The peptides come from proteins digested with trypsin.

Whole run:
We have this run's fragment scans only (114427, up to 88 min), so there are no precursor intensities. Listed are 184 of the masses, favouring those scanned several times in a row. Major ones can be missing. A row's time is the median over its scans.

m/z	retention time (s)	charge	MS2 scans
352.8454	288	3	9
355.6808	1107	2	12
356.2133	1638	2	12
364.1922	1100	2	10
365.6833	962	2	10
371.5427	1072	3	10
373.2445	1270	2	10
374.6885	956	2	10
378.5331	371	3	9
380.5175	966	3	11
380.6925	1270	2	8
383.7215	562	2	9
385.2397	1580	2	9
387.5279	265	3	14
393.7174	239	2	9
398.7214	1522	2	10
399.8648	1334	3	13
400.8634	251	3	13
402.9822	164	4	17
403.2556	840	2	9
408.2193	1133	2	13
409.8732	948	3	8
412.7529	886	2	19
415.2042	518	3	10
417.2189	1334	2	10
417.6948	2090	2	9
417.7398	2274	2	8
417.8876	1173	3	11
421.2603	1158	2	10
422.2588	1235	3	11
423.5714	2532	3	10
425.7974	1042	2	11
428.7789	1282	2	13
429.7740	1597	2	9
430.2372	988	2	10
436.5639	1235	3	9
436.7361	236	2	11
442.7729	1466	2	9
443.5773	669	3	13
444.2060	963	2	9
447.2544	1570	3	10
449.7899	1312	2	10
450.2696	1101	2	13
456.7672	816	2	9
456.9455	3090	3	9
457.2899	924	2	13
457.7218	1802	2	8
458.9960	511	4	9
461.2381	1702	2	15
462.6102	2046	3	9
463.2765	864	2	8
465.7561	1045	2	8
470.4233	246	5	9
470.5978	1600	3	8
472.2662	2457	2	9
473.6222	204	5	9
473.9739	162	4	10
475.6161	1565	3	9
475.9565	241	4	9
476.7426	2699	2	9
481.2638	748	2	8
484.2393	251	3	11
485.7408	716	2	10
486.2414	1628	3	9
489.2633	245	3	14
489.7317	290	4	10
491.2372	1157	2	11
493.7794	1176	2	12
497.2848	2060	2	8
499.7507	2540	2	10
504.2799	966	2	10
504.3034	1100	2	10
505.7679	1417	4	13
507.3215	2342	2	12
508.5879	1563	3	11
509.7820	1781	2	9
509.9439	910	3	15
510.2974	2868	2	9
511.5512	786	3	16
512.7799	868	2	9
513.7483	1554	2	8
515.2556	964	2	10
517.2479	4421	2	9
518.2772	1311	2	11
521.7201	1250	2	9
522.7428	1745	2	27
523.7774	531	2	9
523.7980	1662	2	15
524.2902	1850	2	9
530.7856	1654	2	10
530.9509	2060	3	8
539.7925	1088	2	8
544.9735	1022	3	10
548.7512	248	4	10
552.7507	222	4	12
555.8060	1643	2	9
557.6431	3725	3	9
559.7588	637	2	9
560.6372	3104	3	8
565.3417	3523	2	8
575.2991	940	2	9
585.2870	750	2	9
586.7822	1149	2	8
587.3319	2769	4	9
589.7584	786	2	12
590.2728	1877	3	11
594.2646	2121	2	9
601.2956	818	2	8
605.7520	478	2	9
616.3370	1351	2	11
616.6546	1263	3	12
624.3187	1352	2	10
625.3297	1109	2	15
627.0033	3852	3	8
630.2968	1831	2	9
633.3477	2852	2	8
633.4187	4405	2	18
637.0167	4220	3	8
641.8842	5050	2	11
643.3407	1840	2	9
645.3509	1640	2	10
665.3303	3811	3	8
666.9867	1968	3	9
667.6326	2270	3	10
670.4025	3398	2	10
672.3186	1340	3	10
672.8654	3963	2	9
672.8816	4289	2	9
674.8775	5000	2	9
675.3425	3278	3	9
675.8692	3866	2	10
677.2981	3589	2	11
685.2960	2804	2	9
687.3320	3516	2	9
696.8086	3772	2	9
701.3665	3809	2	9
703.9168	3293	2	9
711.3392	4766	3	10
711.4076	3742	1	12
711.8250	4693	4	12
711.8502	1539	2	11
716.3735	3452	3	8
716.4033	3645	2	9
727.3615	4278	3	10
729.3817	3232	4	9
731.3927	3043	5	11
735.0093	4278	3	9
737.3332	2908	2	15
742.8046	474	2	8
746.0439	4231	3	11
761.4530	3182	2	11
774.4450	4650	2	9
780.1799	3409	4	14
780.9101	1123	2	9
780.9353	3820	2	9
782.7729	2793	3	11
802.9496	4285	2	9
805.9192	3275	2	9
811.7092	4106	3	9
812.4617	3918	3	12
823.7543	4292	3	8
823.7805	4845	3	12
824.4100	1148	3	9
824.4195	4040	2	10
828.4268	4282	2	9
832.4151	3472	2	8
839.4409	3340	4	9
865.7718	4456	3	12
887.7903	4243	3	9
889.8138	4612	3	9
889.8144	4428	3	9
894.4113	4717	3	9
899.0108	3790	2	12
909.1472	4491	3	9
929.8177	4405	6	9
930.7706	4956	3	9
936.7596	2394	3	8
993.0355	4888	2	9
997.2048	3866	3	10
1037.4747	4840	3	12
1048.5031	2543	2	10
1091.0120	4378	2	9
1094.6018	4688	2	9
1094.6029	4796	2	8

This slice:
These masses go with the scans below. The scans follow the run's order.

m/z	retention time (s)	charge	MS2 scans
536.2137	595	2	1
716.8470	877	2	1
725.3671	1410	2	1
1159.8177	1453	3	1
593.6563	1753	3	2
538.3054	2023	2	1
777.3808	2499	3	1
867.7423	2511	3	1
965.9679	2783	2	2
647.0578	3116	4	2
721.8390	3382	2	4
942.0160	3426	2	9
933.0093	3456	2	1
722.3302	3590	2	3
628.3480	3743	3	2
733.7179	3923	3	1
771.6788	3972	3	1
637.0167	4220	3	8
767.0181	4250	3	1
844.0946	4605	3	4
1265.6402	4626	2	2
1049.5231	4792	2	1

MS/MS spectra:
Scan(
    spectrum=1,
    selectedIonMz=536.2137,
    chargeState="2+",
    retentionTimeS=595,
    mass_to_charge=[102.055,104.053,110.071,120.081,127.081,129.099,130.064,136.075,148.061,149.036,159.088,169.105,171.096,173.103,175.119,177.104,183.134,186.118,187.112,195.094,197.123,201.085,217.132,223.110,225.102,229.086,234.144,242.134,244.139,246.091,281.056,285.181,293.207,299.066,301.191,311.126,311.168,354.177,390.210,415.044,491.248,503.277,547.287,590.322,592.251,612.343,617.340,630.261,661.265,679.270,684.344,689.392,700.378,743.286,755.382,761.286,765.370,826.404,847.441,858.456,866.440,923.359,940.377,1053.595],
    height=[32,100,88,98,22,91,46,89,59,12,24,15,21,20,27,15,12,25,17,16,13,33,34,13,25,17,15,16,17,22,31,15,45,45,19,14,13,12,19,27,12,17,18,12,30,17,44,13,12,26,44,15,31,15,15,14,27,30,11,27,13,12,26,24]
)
Assignments: 148.061 y1 +E, 311.126 y2 +Y, 679.270 y6, 940.377 y8 +NF, 246.091 b2 +MN, 661.265 y6-H2O, 923.359 y8-NH3, 102.055 imm(E), 104.053 imm(M), 110.071 imm(H), 120.081 imm(F), 136.075 imm(Y)
First choice: MNFSHGSYE
Confidence: 70%

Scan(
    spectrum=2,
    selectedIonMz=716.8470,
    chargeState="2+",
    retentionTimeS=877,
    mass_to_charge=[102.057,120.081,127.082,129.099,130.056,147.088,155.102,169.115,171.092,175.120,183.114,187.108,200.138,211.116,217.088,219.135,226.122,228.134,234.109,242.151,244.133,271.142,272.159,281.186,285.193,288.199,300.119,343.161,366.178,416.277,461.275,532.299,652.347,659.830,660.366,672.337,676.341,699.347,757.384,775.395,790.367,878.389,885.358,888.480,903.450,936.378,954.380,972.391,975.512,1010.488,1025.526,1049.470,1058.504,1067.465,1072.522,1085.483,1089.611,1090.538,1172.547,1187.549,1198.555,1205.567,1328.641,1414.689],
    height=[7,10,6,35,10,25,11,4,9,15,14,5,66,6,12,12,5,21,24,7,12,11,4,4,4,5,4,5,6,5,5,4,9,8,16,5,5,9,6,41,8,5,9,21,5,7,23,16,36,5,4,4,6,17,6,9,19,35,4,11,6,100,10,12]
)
Assignments: 175.120 y1 +R, 288.199 y2 +L, 660.366 y5 +DEK, 775.395 y6 +D, 888.480 y7 +I, 975.512 y8 +S, 1090.538 y9 +D, 1205.567 y10 +D, 659.830 y11^2 +L, 228.134 b2 +NL, 343.161 b3 +D, 757.384 y6-H2O, 1072.522 y9-H2O, 1187.549 y10-H2O, 200.138 a2, 102.057 imm(E)
First choice: NLDDSIDDEKLR
Confidence: 99%

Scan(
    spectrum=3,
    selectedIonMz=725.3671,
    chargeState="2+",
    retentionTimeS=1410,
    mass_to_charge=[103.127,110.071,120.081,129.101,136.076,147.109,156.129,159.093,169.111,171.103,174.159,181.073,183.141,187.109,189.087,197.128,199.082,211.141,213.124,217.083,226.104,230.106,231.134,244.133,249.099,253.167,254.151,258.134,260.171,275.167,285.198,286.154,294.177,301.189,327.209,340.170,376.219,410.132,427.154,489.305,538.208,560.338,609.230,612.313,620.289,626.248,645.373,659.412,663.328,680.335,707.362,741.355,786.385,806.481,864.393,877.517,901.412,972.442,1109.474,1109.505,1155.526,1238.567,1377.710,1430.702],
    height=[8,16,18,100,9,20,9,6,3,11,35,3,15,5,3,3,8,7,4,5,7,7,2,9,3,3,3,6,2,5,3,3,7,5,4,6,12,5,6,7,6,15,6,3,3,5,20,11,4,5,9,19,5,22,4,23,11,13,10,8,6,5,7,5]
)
Assignments: 376.219 y3 +TQK, 489.305 y4 +L, 560.338 y5 +A, 659.412 y6 +V, 806.481 y7 +F, 877.517 y8 +A, 217.083 b2 +ES, 129.101 y1-H2O, 427.154 b4-H2O, 626.248 b6-H2O, 189.087 a2, 120.081 imm(F)
First choice: ESNNQAFVALTQK
Confidence: 99%

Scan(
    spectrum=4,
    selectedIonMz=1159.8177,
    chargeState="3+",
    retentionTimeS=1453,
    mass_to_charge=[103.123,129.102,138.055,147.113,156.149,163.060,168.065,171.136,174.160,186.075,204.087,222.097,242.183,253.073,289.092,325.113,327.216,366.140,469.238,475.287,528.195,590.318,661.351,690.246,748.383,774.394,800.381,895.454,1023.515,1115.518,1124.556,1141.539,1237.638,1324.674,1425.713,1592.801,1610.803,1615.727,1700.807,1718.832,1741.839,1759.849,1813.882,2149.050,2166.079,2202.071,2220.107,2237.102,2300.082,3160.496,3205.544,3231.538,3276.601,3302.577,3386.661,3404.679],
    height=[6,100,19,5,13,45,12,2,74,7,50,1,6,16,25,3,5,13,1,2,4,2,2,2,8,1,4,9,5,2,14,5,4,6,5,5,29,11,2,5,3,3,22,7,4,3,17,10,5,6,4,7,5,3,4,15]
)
Assignments: 147.113 y1 +K, 475.287 y4 +SLQ, 590.318 y5 +D, 661.351 y6 +A, 748.383 y7 +S, 895.454 y8 +F, 1023.515 y9 +Q, 1124.556 y10 +T, 1237.638 y11 +L, 1324.674 y12 +S, 1425.713 y13 +T, 129.102 y1-H2O, 469.238 b5-H2O, 138.055 HexNAc fragment, 168.065 HexNAc-2H2O, 186.075 HexNAc-H2O, 204.087 HexNAc, 366.140 HexHexNAc, 528.195 Hex2HexNAc, 1610.803 Y0, 1813.882 Y1
First choice: N(+1864.63)ATSLTQFSADSLQK with an M+2 precursor
Confidence: 90%

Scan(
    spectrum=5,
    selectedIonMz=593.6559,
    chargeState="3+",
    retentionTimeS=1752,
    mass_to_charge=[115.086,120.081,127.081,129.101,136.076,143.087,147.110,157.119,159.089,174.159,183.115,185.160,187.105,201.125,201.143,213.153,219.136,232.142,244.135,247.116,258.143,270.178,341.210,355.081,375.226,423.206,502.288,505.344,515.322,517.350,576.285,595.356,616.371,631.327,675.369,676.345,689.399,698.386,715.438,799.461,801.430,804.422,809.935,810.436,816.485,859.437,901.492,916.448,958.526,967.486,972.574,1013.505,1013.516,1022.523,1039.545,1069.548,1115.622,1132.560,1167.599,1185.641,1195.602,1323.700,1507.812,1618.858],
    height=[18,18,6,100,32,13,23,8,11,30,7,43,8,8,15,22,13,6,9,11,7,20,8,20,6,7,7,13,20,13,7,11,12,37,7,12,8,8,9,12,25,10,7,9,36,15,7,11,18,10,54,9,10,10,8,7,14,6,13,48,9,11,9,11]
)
Assignments: 147.110 y1 +K, 375.226 y3 +VE, 689.399 y5 +WK, 804.422 y6 +D, 967.486 y7 +Y, 1195.602 y9 +DI, 1323.700 y10 +K, 1507.812 y12 +AL, 698.386 b7, 129.101 y1-H2O, 258.143 y2-H2O, 1618.858 y13-NH3, 809.935 y13-NH3^2, 115.086 a2, 136.076 imm(Y), 159.089 imm(W), 810.436 y13-NH3^2+i
First choice: AAQALKDIYDWKVEK with an M+1 precursor
Confidence: 98%

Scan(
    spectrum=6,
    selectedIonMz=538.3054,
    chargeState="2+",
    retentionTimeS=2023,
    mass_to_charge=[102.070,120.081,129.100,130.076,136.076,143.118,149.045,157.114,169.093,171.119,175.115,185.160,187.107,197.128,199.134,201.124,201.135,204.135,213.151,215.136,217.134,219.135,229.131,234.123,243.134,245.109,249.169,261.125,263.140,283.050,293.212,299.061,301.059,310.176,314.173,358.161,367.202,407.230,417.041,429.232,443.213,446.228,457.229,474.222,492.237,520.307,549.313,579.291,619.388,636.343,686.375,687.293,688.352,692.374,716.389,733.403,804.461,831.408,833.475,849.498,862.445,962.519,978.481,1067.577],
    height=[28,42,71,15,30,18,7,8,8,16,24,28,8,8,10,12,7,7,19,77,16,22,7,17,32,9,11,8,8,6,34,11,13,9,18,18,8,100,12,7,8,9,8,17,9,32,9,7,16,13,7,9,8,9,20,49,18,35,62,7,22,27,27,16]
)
Assignments: 310.176 y2 +YK, 407.230 y3 +P, 520.307 y4 +L, 619.388 y5 +V, 833.475 y7 +DV, 962.519 y8 +E, 243.134 b2 +LE, 358.161 b3 +D, 457.229 b4 +V, 215.136 a2, 429.232 a4, 314.173 int(DVV), 443.213 int(EDVV), 136.076 imm(Y)
First choice: LEDVVLPYK
Confidence: 99%

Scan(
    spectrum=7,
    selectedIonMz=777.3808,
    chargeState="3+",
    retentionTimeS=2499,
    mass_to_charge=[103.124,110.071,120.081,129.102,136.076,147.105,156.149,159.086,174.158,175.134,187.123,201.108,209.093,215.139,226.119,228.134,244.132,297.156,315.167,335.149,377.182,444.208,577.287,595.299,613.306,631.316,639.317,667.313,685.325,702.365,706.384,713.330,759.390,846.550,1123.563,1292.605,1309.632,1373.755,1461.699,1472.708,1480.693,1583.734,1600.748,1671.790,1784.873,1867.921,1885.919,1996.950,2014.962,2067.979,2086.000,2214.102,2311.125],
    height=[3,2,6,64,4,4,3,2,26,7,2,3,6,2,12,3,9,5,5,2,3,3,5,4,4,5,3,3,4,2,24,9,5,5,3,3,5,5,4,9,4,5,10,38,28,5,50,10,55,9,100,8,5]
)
Assignments: 1123.563 y8, 1309.632 y10 +GE, 1472.708 y11 +Y, 1600.748 y12 +Q, 1671.790 y13 +A, 1784.873 y14 +L, 1885.919 y15 +T, 2014.962 y16 +E, 2086.000 y17 +A, 2214.102 y18 +K, 244.132 b2 +DK, 315.167 b3 +A, 444.208 b4 +E, 702.365 y5-NH3, 1292.605 y10-NH3, 1583.734 y12-NH3, 1867.921 y15-H2O, 1996.950 y16-H2O, 2067.979 y17-H2O, 226.119 b2-H2O, 297.156 b3-H2O, 215.139 int(TL), 377.182 int(QFT), 120.081 imm(F), 136.076 imm(Y)
First choice: DKAETLAQYGEEQFTTWRR with an M+1 precursor
Confidence: 99%

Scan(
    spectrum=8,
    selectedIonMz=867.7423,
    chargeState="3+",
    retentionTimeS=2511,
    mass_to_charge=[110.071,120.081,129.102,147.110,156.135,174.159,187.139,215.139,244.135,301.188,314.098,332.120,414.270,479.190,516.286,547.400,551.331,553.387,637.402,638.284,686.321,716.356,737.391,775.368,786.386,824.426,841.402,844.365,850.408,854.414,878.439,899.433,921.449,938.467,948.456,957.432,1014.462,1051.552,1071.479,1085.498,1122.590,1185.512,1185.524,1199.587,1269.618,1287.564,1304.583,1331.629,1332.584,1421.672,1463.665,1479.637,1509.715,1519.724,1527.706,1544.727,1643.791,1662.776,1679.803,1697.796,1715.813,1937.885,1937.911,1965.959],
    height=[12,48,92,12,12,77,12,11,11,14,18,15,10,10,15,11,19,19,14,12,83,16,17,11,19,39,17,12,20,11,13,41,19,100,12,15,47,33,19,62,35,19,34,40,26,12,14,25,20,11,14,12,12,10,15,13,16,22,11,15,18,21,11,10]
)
Assignments: 301.188 y3 +GPK, 414.270 y4 +I, 551.331 y5 +H, 737.391 y7 +AD, 824.426 y8 +S, 938.467 y9 +N, 1051.552 y10 +I, 1122.590 y11 +A, 1269.618 y12 +M(+15.99), 957.432 b8, 1071.479 b9 +N, 1185.512 b10 +N, 1332.584 b11 +F, 1479.637 b12 +M(+15.99), 129.102 y1-H2O, 921.449 y9-NH3, 314.098 b3-H2O, 1304.583 a11, 110.071 imm(H), 120.081 imm(F)
First choice: DSEFVEHLNNFM(+15.99)AINSADHIGPK
Confidence: 99%

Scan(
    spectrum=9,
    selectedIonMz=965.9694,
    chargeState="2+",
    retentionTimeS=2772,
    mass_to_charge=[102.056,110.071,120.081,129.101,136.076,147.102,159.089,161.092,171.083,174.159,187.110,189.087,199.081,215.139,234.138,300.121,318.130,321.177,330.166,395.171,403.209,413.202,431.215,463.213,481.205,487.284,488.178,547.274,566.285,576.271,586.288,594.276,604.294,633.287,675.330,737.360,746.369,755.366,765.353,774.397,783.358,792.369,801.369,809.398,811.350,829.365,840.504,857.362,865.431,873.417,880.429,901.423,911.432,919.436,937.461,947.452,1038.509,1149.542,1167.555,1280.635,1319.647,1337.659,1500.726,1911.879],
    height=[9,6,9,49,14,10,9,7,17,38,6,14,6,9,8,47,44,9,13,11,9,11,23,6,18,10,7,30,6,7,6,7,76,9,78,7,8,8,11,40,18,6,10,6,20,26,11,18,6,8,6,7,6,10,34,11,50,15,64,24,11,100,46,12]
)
Assignments: 321.177 y3 +SSK, 547.274 y5 +PE, 604.294 y6 +G, 675.330 y7 +A, 774.397 y8 +V, 937.461 y9 +Y, 1038.509 y10 +T, 1167.555 y11 +E, 1280.635 y12 +L, 1337.659 y13 +G, 1500.726 y14 +Y, 189.087 b2 +TS, 318.130 b3 +E, 431.215 b4 +L, 594.276 b5 +Y, 129.101 y1-H2O, 586.288 y6-H2O, 1149.542 y11-H2O, 1319.647 y13-H2O, 300.121 b3-H2O, 413.202 b4-H2O, 576.271 b5-H2O, 633.287 b6-H2O, 746.369 b7-H2O, 161.092 a2, 566.285 a5, 330.166 int(SEL), 102.056 imm(E), 136.076 imm(Y)
First choice: TSELYGLETYVAGPESSK
Confidence: 99%

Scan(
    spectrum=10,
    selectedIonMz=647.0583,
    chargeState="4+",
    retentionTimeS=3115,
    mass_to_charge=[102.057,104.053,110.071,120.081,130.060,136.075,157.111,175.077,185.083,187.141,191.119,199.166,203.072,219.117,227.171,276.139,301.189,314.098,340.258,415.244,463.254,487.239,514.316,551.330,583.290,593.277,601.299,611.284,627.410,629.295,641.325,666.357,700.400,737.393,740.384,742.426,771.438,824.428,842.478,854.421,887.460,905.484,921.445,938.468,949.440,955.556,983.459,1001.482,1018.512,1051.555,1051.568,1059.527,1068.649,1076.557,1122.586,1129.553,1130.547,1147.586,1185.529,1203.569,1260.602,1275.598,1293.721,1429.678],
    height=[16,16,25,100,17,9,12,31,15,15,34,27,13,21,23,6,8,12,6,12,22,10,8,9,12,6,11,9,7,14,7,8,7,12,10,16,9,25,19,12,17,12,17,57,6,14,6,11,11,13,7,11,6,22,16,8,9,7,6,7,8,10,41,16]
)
Relative to scan 8, the neutral mass is about 16.00 Da lighter. The peaks in common include that scan's y3, y5, y7, y8, y9, y10 and y11.
Assignments: 301.189 y3 +GPK, 551.330 y5 +HI, 666.357 y6 +D, 737.393 y7 +A, 824.428 y8 +S, 938.468 y9 +N, 1051.555 y10 +I, 1122.586 y11 +A, 921.445 y9-NH3, 314.098 b3-H2O, 104.053 imm(M), 110.071 imm(H), 120.081 imm(F)
First choice: DSEFVEHLNNFMAINSADHIGPK
Confidence: 90%

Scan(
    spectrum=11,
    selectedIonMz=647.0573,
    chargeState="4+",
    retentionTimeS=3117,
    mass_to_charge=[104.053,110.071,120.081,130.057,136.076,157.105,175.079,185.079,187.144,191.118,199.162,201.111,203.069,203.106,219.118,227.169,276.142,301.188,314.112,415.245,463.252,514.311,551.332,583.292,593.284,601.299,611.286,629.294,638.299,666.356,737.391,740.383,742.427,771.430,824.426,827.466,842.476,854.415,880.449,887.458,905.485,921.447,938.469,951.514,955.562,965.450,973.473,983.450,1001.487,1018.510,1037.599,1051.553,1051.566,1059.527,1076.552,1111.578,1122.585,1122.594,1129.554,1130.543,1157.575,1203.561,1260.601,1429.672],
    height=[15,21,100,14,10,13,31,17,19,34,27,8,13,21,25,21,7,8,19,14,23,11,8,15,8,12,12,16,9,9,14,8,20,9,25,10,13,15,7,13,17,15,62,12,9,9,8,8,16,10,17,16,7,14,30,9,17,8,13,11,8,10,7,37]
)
Same precursor as scan 10 and at about the same time. Shared peaks include that scan's y3, y5, y6, y7, y8, y9, y10 and y11.
Assignments: 301.188 y3 +GPK, 551.332 y5 +HI, 666.356 y6 +D, 737.391 y7 +A, 824.426 y8 +S, 938.469 y9 +N, 1051.553 y10 +I, 1122.594 y11 +A, 203.069 b2 +DS, 921.447 y9-NH3, 104.053 imm(M), 110.071 imm(H), 120.081 imm(F)
First choice: DSEFVEHLNNFMAINSADHIGPK
Confidence: 90%

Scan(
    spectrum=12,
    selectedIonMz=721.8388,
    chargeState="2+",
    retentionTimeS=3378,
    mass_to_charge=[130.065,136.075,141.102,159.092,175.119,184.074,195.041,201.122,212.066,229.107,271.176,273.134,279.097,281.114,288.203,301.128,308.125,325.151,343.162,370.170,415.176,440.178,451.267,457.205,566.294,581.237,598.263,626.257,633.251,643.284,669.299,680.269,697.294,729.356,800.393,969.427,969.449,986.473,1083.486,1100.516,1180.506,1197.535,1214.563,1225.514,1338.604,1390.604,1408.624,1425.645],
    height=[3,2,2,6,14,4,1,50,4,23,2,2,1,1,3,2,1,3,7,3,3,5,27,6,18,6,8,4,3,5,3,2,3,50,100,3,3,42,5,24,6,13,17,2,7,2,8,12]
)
Assignments: 175.119 y1 +R, 288.203 y2 +L, 451.267 y3 +Y, 566.294 y4 +D, 729.356 y5 +Y, 800.393 y6 +A, 986.473 y7 +W, 1100.516 y8 +N, 1214.563 y9 +N, 343.162 b3 +DLN, 457.205 b4 +N, 643.284 b5 +W, 271.176 y2-NH3, 969.449 y7-NH3, 1083.486 y8-NH3, 1197.535 y9-NH3, 325.151 b3-H2O, 440.178 b4-NH3, 626.257 b5-NH3, 697.294 b6-NH3, 201.122 a2, 273.134 int(NW-CO), 279.097 int(YD), 301.128 int(NW), 415.176 int(NNW), 136.075 imm(Y), 159.092 imm(W)
First choice: DLNNWAYDYLR
Confidence: 99%

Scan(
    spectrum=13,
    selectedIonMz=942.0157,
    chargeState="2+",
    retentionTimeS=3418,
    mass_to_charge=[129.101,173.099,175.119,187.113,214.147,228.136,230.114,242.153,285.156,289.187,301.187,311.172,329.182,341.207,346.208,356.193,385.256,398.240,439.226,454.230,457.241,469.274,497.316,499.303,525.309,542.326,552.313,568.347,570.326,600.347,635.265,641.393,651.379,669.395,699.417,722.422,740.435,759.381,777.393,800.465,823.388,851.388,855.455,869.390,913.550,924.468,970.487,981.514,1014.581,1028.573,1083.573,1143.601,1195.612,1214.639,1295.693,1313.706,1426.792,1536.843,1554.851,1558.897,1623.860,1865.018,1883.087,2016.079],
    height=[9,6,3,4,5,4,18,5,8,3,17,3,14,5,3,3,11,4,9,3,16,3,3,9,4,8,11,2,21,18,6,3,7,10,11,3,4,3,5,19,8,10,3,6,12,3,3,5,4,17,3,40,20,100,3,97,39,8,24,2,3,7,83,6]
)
Assignments: 175.119 y1 +R, 385.256 y3 +PL, 499.303 y4 +N, 600.347 y5 +T, 699.417 y6 +V, 800.465 y7 +T, 913.550 y8 +L, 1028.573 y9 +D, 1143.601 y10 +D, 1214.639 y11 +A, 1313.706 y12 +V, 1426.792 y13 +I, 1554.851 y14 +Q, 230.114 b3 +TAG, 329.182 b4 +V, 457.241 b5 +Q, 570.326 b6 +I, 669.395 b7 +V, 740.435 b8 +A, 855.455 b9 +D, 970.487 b10 +D, 1083.573 b11 +L, 1295.693 y12-H2O, 1536.843 y14-H2O, 311.172 b4-H2O, 439.226 b5-H2O, 552.313 b6-H2O, 651.379 b7-H2O, 722.422 b8-H2O, 301.187 a4, 228.136 int(VQ), 285.156 int(GVQ), 356.193 int(AGVQ), 398.240 int(GVQI)
First choice: TAGVQIVADDLTVTNPLR
Confidence: 99%

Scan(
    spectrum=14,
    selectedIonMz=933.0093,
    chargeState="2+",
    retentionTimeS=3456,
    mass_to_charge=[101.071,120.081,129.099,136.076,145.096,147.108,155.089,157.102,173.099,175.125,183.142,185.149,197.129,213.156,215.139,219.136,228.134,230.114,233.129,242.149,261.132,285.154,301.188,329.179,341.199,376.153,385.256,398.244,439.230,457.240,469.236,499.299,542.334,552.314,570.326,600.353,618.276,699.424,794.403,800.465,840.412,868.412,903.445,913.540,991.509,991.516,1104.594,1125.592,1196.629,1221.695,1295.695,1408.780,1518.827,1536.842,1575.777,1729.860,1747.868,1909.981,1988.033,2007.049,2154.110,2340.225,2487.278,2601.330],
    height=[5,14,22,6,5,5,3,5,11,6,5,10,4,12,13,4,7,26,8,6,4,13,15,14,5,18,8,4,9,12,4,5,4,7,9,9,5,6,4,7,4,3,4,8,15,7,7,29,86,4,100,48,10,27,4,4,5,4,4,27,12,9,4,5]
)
Assignments: 385.256 y3 +PLR, 499.299 y4 +N, 600.353 y5 +T, 800.465 y7 +TV, 913.540 y8 +L, 1125.592 y10 +D(-18.01)D, 1196.629 y11 +A, 1295.695 y12 +V, 1408.780 y13 +I, 1536.842 y14 +Q, 230.114 b3 +TAG, 329.179 b4 +V, 457.240 b5 +Q, 570.326 b6 +I, 1518.827 y14-H2O, 439.230 b5-H2O, 552.314 b6-H2O, 145.096 a2, 301.188 a4, 542.334 a6, 197.129 int(LT-H2O), 215.139 int(LT), 228.134 int(VQ), 242.149 int(QI), 285.154 int(GVQ), 101.071 imm(Q)
First choice: TAGVQIVAD(-18.01)DLTVTNPLR
Confidence: 45%
Lower-ranked matches: TAGVQIVADD(-18.01)LTVTNPLR, probability 45%
The peaks do not settle the modification site.

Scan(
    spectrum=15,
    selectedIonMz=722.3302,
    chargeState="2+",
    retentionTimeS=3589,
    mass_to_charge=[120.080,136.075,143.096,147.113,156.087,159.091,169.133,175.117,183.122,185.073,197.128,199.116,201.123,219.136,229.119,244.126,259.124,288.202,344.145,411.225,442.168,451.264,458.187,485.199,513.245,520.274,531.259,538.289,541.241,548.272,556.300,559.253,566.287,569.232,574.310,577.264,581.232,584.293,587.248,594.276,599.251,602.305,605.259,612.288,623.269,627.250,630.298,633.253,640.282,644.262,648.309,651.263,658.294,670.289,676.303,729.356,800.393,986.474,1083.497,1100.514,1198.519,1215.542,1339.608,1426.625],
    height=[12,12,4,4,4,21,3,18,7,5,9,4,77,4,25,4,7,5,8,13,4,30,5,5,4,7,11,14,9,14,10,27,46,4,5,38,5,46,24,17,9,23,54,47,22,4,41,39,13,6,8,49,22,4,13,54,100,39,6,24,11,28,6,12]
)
Relative to scan 12, the neutral mass is about 0.98 Da heavier. Shared peaks include scan 12's y1, y2, y3, y4, y5, y6, y7 and y8. Moved by the same mass: scan 12's b3 to 344.145, b4 to 458.187, b5 to 644.262, y9 to 1215.542.
Assignments: 175.117 y1 +R, 288.202 y2 +L, 451.264 y3 +Y, 566.287 y4 +D, 729.356 y5 +Y, 800.393 y6 +A, 986.474 y7 +W, 1100.514 y8 +N, 1215.542 y9 +N(+0.98), 229.119 b2 +DL, 344.145 b3 +N(+0.98), 458.187 b4 +N, 644.262 b5 +W, 1083.497 y8-NH3, 1198.519 y9-NH3, 201.123 a2, 136.075 imm(Y), 159.091 imm(W)
First choice: DLN(+0.98)NWAYDYLR
Confidence: 99%

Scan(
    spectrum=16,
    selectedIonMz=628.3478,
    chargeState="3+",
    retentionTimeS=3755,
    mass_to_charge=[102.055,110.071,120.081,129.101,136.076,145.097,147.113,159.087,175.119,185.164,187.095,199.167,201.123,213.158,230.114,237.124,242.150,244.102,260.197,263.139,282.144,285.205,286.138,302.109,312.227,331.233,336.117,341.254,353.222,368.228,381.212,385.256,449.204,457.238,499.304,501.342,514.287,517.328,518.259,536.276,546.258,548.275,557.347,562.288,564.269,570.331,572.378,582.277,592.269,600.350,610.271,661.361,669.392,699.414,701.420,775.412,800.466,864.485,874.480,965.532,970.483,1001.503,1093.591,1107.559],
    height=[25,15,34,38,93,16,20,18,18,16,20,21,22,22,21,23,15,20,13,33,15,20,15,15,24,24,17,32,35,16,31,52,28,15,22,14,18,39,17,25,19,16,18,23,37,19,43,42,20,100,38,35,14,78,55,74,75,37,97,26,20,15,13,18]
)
The same neutral mass as scan 13, in a different charge state, but 6 min later. Shared peaks include that scan's b7, b10, y1, y3, y4, y5, y6 and y7.
Assignments: 175.119 y1 +R, 385.256 y3 +PL, 499.304 y4 +N, 600.350 y5 +T, 699.414 y6 +V, 800.466 y7 +T, 230.114 b3 +TAG, 457.238 b5 +VQ, 570.331 b6 +I, 669.392 b7 +V, 970.483 b10 +ADD, 368.228 y3-NH3, 145.097 a2, 286.138 int(VAD)
First choice: TAGVQIVADDLTVTNPLR
Confidence: 99%

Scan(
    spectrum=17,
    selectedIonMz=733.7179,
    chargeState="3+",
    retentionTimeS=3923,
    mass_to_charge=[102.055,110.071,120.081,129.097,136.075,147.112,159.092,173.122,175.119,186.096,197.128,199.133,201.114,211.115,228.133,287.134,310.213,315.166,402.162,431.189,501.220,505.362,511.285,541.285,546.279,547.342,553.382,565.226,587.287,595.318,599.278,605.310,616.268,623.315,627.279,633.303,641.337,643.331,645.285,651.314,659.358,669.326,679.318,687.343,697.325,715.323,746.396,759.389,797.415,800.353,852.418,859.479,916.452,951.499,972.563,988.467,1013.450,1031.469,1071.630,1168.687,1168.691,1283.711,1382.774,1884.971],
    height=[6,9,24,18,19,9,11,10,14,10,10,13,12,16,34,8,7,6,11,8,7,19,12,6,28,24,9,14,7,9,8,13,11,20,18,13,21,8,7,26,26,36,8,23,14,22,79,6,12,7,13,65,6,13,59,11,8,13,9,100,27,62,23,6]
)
Assignments: 175.119 y1 +R, 546.279 y4 +FSH, 659.358 y5 +I, 746.396 y6 +S, 859.479 y7 +L, 972.563 y8 +L, 1071.630 y9 +V, 1168.687 y10 +P, 1283.711 y11 +D, 1382.774 y12 +V, 1884.971 y17, 228.133 b2 +LN, 315.166 b3 +S, 1031.469 b10, 800.353 b8-NH3, 1013.450 b10-H2O, 197.128 int(PV), 287.134 int(TNA), 310.213 int(PVL), 402.162 int(DTNA), 110.071 imm(H), 120.081 imm(F)
First choice: LNSTDTNAVDPVLLSIFSHR
Confidence: 99%

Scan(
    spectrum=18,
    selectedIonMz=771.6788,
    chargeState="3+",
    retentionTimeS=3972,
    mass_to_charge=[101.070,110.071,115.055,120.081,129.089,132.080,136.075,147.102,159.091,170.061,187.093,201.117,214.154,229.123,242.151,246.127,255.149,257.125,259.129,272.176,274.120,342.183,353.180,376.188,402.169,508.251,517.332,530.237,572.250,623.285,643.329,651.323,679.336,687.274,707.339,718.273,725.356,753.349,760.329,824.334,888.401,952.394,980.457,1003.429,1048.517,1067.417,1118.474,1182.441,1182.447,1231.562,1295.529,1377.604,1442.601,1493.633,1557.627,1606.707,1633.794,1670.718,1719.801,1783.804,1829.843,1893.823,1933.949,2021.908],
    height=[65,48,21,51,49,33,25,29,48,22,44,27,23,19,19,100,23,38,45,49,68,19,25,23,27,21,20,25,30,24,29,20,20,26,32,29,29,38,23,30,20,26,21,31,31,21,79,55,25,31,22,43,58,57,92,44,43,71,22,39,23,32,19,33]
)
Assignments: 572.250 y4, 687.274 y5 +D, 824.334 y6 +H, 952.394 y7 +Q, 1067.417 y8 +D, 1182.447 y9 +D, 1295.529 y10 +I, 1442.601 y11 +F, 1557.627 y12 +D, 1670.718 y13 +I, 1783.804 y14 +I, 274.120 b2 +SW, 402.169 b3 +Q, 530.237 b4 +Q, 643.329 b5 +I, 508.251 y4-CH4SO, 888.401 y7-CH4SO, 1003.429 y8-CH4SO, 1493.633 y12-CH4SO, 1606.707 y13-CH4SO, 1719.801 y14-CH4SO, 1893.823 y15-H2O, 2021.908 y16-H2O, 246.127 a2, 214.154 int(QI-CO), 242.151 int(QI), 257.125 int(QQ), 376.188 int(IDF), 101.070 imm(Q), 110.071 imm(H), 120.081 imm(F), 136.075 imm(Y), 159.091 imm(W)
First choice: SWQQIIDFIDDQHDSYM(+15.99)R
Confidence: 99%

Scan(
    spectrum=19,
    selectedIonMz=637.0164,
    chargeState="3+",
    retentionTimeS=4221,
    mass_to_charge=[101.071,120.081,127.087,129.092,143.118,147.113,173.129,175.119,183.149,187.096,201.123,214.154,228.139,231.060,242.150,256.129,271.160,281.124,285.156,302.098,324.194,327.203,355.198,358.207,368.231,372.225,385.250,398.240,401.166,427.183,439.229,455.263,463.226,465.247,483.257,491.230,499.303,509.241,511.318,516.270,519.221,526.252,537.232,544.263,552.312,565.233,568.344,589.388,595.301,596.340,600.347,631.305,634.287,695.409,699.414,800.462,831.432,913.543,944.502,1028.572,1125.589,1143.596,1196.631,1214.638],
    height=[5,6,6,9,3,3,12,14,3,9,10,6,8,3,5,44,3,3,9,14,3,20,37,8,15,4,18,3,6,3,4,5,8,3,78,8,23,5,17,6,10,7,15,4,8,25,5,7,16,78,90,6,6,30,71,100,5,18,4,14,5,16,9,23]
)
Compared with scan 16, this peptide measures about 26.01 Da heavier. The peaks in common include that scan's y1, y4, y5, y6 and y7. Moved by the same mass: scan 16's b6 to 596.340, b7 to 695.409.
Assignments: 175.119 y1 +R, 499.303 y4 +NPL, 600.347 y5 +T, 699.414 y6 +V, 800.462 y7 +T, 913.543 y8 +L, 1028.572 y9 +D, 1143.596 y10 +D, 1214.638 y11 +A, 256.129 b3 +(+26.02)-TAG, 355.198 b4 +V, 483.257 b5 +Q, 596.340 b6 +I, 695.409 b7 +V, 368.231 y3-NH3, 1125.589 y10-H2O, 1196.631 y11-H2O, 465.247 b5-H2O, 327.203 a4, 455.263 a5, 568.344 a6, 173.129 int(TV-CO), 201.123 int(TV), 214.154 int(QI-CO), 231.060 int(DD), 242.150 int(QI), 285.156 int(GVQ), 302.098 int(ADD), 398.240 int(GVQI), 401.166 int(VADD), 101.071 imm(Q)
First choice: (+26.02)-TAGVQIVADDLTVTNPLR
Confidence: 90%

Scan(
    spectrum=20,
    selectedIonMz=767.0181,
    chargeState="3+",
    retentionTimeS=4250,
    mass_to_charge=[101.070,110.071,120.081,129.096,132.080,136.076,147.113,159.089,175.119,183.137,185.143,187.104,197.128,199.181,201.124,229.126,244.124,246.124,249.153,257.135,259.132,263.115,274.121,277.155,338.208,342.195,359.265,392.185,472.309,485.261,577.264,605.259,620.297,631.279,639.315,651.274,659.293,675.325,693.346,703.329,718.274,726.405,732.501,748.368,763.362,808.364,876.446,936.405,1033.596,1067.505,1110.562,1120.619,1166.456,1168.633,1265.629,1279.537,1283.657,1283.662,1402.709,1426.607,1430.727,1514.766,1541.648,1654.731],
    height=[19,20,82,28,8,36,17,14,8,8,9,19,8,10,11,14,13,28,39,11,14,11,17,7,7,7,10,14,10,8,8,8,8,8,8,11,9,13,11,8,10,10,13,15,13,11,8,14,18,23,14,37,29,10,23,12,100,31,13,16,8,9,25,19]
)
Assignments: 175.119 y1 +R, 936.405 y7, 1166.456 y9 +DD, 1279.537 y10 +I, 1426.607 y11 +F, 1541.648 y12 +D, 1654.731 y13 +I, 274.121 b2 +SW, 631.279 y10-H2O^2, 246.124 a2, 101.070 imm(Q), 110.071 imm(H), 120.081 imm(F), 136.076 imm(Y), 159.089 imm(W)
First choice: SWQQIIDFIDDQHDSYMR with an M+2 precursor
Confidence: 90%

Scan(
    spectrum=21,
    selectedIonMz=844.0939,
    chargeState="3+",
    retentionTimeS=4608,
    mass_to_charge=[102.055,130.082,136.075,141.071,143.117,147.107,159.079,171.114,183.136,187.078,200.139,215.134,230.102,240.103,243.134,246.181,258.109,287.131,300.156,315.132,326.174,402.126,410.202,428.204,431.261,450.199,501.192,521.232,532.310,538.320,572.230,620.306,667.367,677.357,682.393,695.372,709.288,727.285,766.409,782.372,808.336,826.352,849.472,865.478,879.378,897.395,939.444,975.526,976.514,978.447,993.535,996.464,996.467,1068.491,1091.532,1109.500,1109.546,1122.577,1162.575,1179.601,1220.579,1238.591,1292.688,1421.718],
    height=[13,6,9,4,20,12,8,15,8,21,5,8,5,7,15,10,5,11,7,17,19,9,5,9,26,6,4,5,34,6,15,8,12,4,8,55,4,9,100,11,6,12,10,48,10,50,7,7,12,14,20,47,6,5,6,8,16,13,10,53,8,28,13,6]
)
Assignments: 246.181 y2 +VK, 431.261 y4 +GQ, 532.310 y5 +T, 695.372 y6 +Y, 766.409 y7 +A, 865.478 y8 +V, 993.535 y9 +Q, 1122.577 y10 +E, 1179.601 y11 +G, 1292.688 y12 +I, 1421.718 y13 +E, 171.114 b2 +AV, 572.230 b6, 782.372 b8 +PL, 897.395 b9 +D, 996.464 b10 +V, 1109.546 b11 +L, 1238.591 b12 +E, 677.357 y6-H2O, 975.526 y9-H2O, 976.514 y9-NH3, 1162.575 y11-NH3, 879.378 b9-H2O, 978.447 b10-H2O, 1091.532 b11-H2O, 1220.579 b12-H2O, 143.117 a2, 200.139 a3, 243.134 int(LE), 258.109 int(EQ), 300.156 int(EIG), 315.132 int(GEQ), 326.174 int(DPL), 402.126 int(GDND), 450.199 int(YTGQ), 538.320 int(PLDVL), 667.367 int(PLDVLE), 102.055 imm(E), 136.075 imm(Y)
First choice: AVGDNDPLDVLEIGEQVAYTGQVK
Confidence: 99%

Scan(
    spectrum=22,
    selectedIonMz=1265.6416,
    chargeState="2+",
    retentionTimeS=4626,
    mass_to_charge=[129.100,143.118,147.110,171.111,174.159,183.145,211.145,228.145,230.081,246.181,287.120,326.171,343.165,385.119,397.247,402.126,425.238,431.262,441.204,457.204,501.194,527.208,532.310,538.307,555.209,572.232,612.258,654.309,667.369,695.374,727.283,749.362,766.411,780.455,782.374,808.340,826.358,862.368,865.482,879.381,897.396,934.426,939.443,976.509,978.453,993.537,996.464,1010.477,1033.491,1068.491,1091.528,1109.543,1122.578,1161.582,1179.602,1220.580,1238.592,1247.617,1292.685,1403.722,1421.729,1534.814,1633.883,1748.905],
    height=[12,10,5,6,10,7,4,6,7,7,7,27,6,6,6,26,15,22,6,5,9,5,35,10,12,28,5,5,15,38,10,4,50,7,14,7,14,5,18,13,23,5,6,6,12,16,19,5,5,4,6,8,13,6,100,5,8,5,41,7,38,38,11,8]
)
Same neutral mass as scan 21, at another charge and at about the same time. Recurring here: scan 21's y6, y7, y8, y9, y10, y11, y12 and y13.
Assignments: 147.110 y1 +K, 246.181 y2 +V, 431.262 y4 +GQ, 532.310 y5 +T, 695.374 y6 +Y, 766.411 y7 +A, 865.482 y8 +V, 993.537 y9 +Q, 1122.578 y10 +E, 1179.602 y11 +G, 1292.685 y12 +I, 1421.729 y13 +E, 1534.814 y14 +L, 1633.883 y15 +V, 1748.905 y16 +D, 171.111 b2 +AV, 343.165 b4 +GD, 457.204 b5 +N, 572.232 b6 +D, 782.374 b8 +PL, 897.396 b9 +D, 996.464 b10 +V, 1109.543 b11 +L, 1238.592 b12 +E, 976.509 y9-NH3, 1161.582 y11-H2O, 1403.722 y13-H2O, 555.209 b6-NH3, 879.381 b9-H2O, 978.453 b10-H2O, 1091.528 b11-H2O, 1220.580 b12-H2O, 143.118 a2, 211.145 int(PL), 326.171 int(DPL), 402.126 int(GDND), 425.238 int(PLDV), 667.369 int(PLDVLE)
First choice: AVGDNDPLDVLEIGEQVAYTGQVK
Confidence: 99%

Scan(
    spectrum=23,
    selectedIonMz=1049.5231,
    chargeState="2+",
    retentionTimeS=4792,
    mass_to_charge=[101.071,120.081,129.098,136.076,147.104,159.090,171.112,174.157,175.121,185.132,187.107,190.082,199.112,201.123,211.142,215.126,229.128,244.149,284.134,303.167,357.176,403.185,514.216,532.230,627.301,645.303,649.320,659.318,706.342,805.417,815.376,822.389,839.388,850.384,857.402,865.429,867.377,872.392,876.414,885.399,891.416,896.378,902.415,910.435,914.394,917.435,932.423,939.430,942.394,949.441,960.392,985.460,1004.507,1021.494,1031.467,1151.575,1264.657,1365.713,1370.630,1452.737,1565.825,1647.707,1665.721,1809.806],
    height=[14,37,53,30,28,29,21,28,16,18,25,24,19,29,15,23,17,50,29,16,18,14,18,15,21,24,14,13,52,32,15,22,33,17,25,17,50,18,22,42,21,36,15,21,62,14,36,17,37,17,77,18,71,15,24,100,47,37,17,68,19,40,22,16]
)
Assignments: 649.320 y5, 706.342 y6 +G, 805.417 y7 +V, 1004.507 y9 +AQ, 1151.575 y10 +F, 1264.657 y11 +L, 1365.713 y12 +T, 1452.737 y13 +S, 1565.825 y14 +L, 403.185 b4, 532.230 b5 +E, 645.303 b6 +L, 514.216 b5-H2O, 627.301 b6-H2O, 815.376 b8-H2O, 101.071 imm(Q), 120.081 imm(F)
First choice: TSVDELSTLFAQVGFEEPK with an M+1 precursor
Confidence: 99%

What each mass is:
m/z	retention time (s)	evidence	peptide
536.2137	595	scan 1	MNFSHGSYE (uncertain)
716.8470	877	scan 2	NLDDSIDDEKLR
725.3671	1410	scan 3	ESNNQAFVALTQK
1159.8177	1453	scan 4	N(+1864.63)ATSLTQFSADSLQK with an M+2 precursor
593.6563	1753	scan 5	AAQALKDIYDWKVEK with an M+1 precursor
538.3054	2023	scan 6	LEDVVLPYK
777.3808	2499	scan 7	DKAETLAQYGEEQFTTWRR with an M+1 precursor
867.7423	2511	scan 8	DSEFVEHLNNFM(+15.99)AINSADHIGPK
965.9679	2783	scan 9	TSELYGLETYVAGPESSK
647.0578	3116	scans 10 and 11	DSEFVEHLNNFMAINSADHIGPK
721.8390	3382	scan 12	DLNNWAYDYLR
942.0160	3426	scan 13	TAGVQIVADDLTVTNPLR
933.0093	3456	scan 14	TAGVQIVAD(-18.01)DLTVTNPLR (site uncertain)
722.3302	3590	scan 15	DLN(+0.98)NWAYDYLR
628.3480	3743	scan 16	TAGVQIVADDLTVTNPLR
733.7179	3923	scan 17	LNSTDTNAVDPVLLSIFSHR
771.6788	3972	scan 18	SWQQIIDFIDDQHDSYM(+15.99)R
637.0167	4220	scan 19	(+26.02)-TAGVQIVADDLTVTNPLR
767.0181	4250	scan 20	SWQQIIDFIDDQHDSYMR with an M+2 precursor
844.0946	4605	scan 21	AVGDNDPLDVLEIGEQVAYTGQVK
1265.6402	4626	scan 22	AVGDNDPLDVLEIGEQVAYTGQVK
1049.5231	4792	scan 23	TSVDELSTLFAQVGFEEPK with an M+1 precursor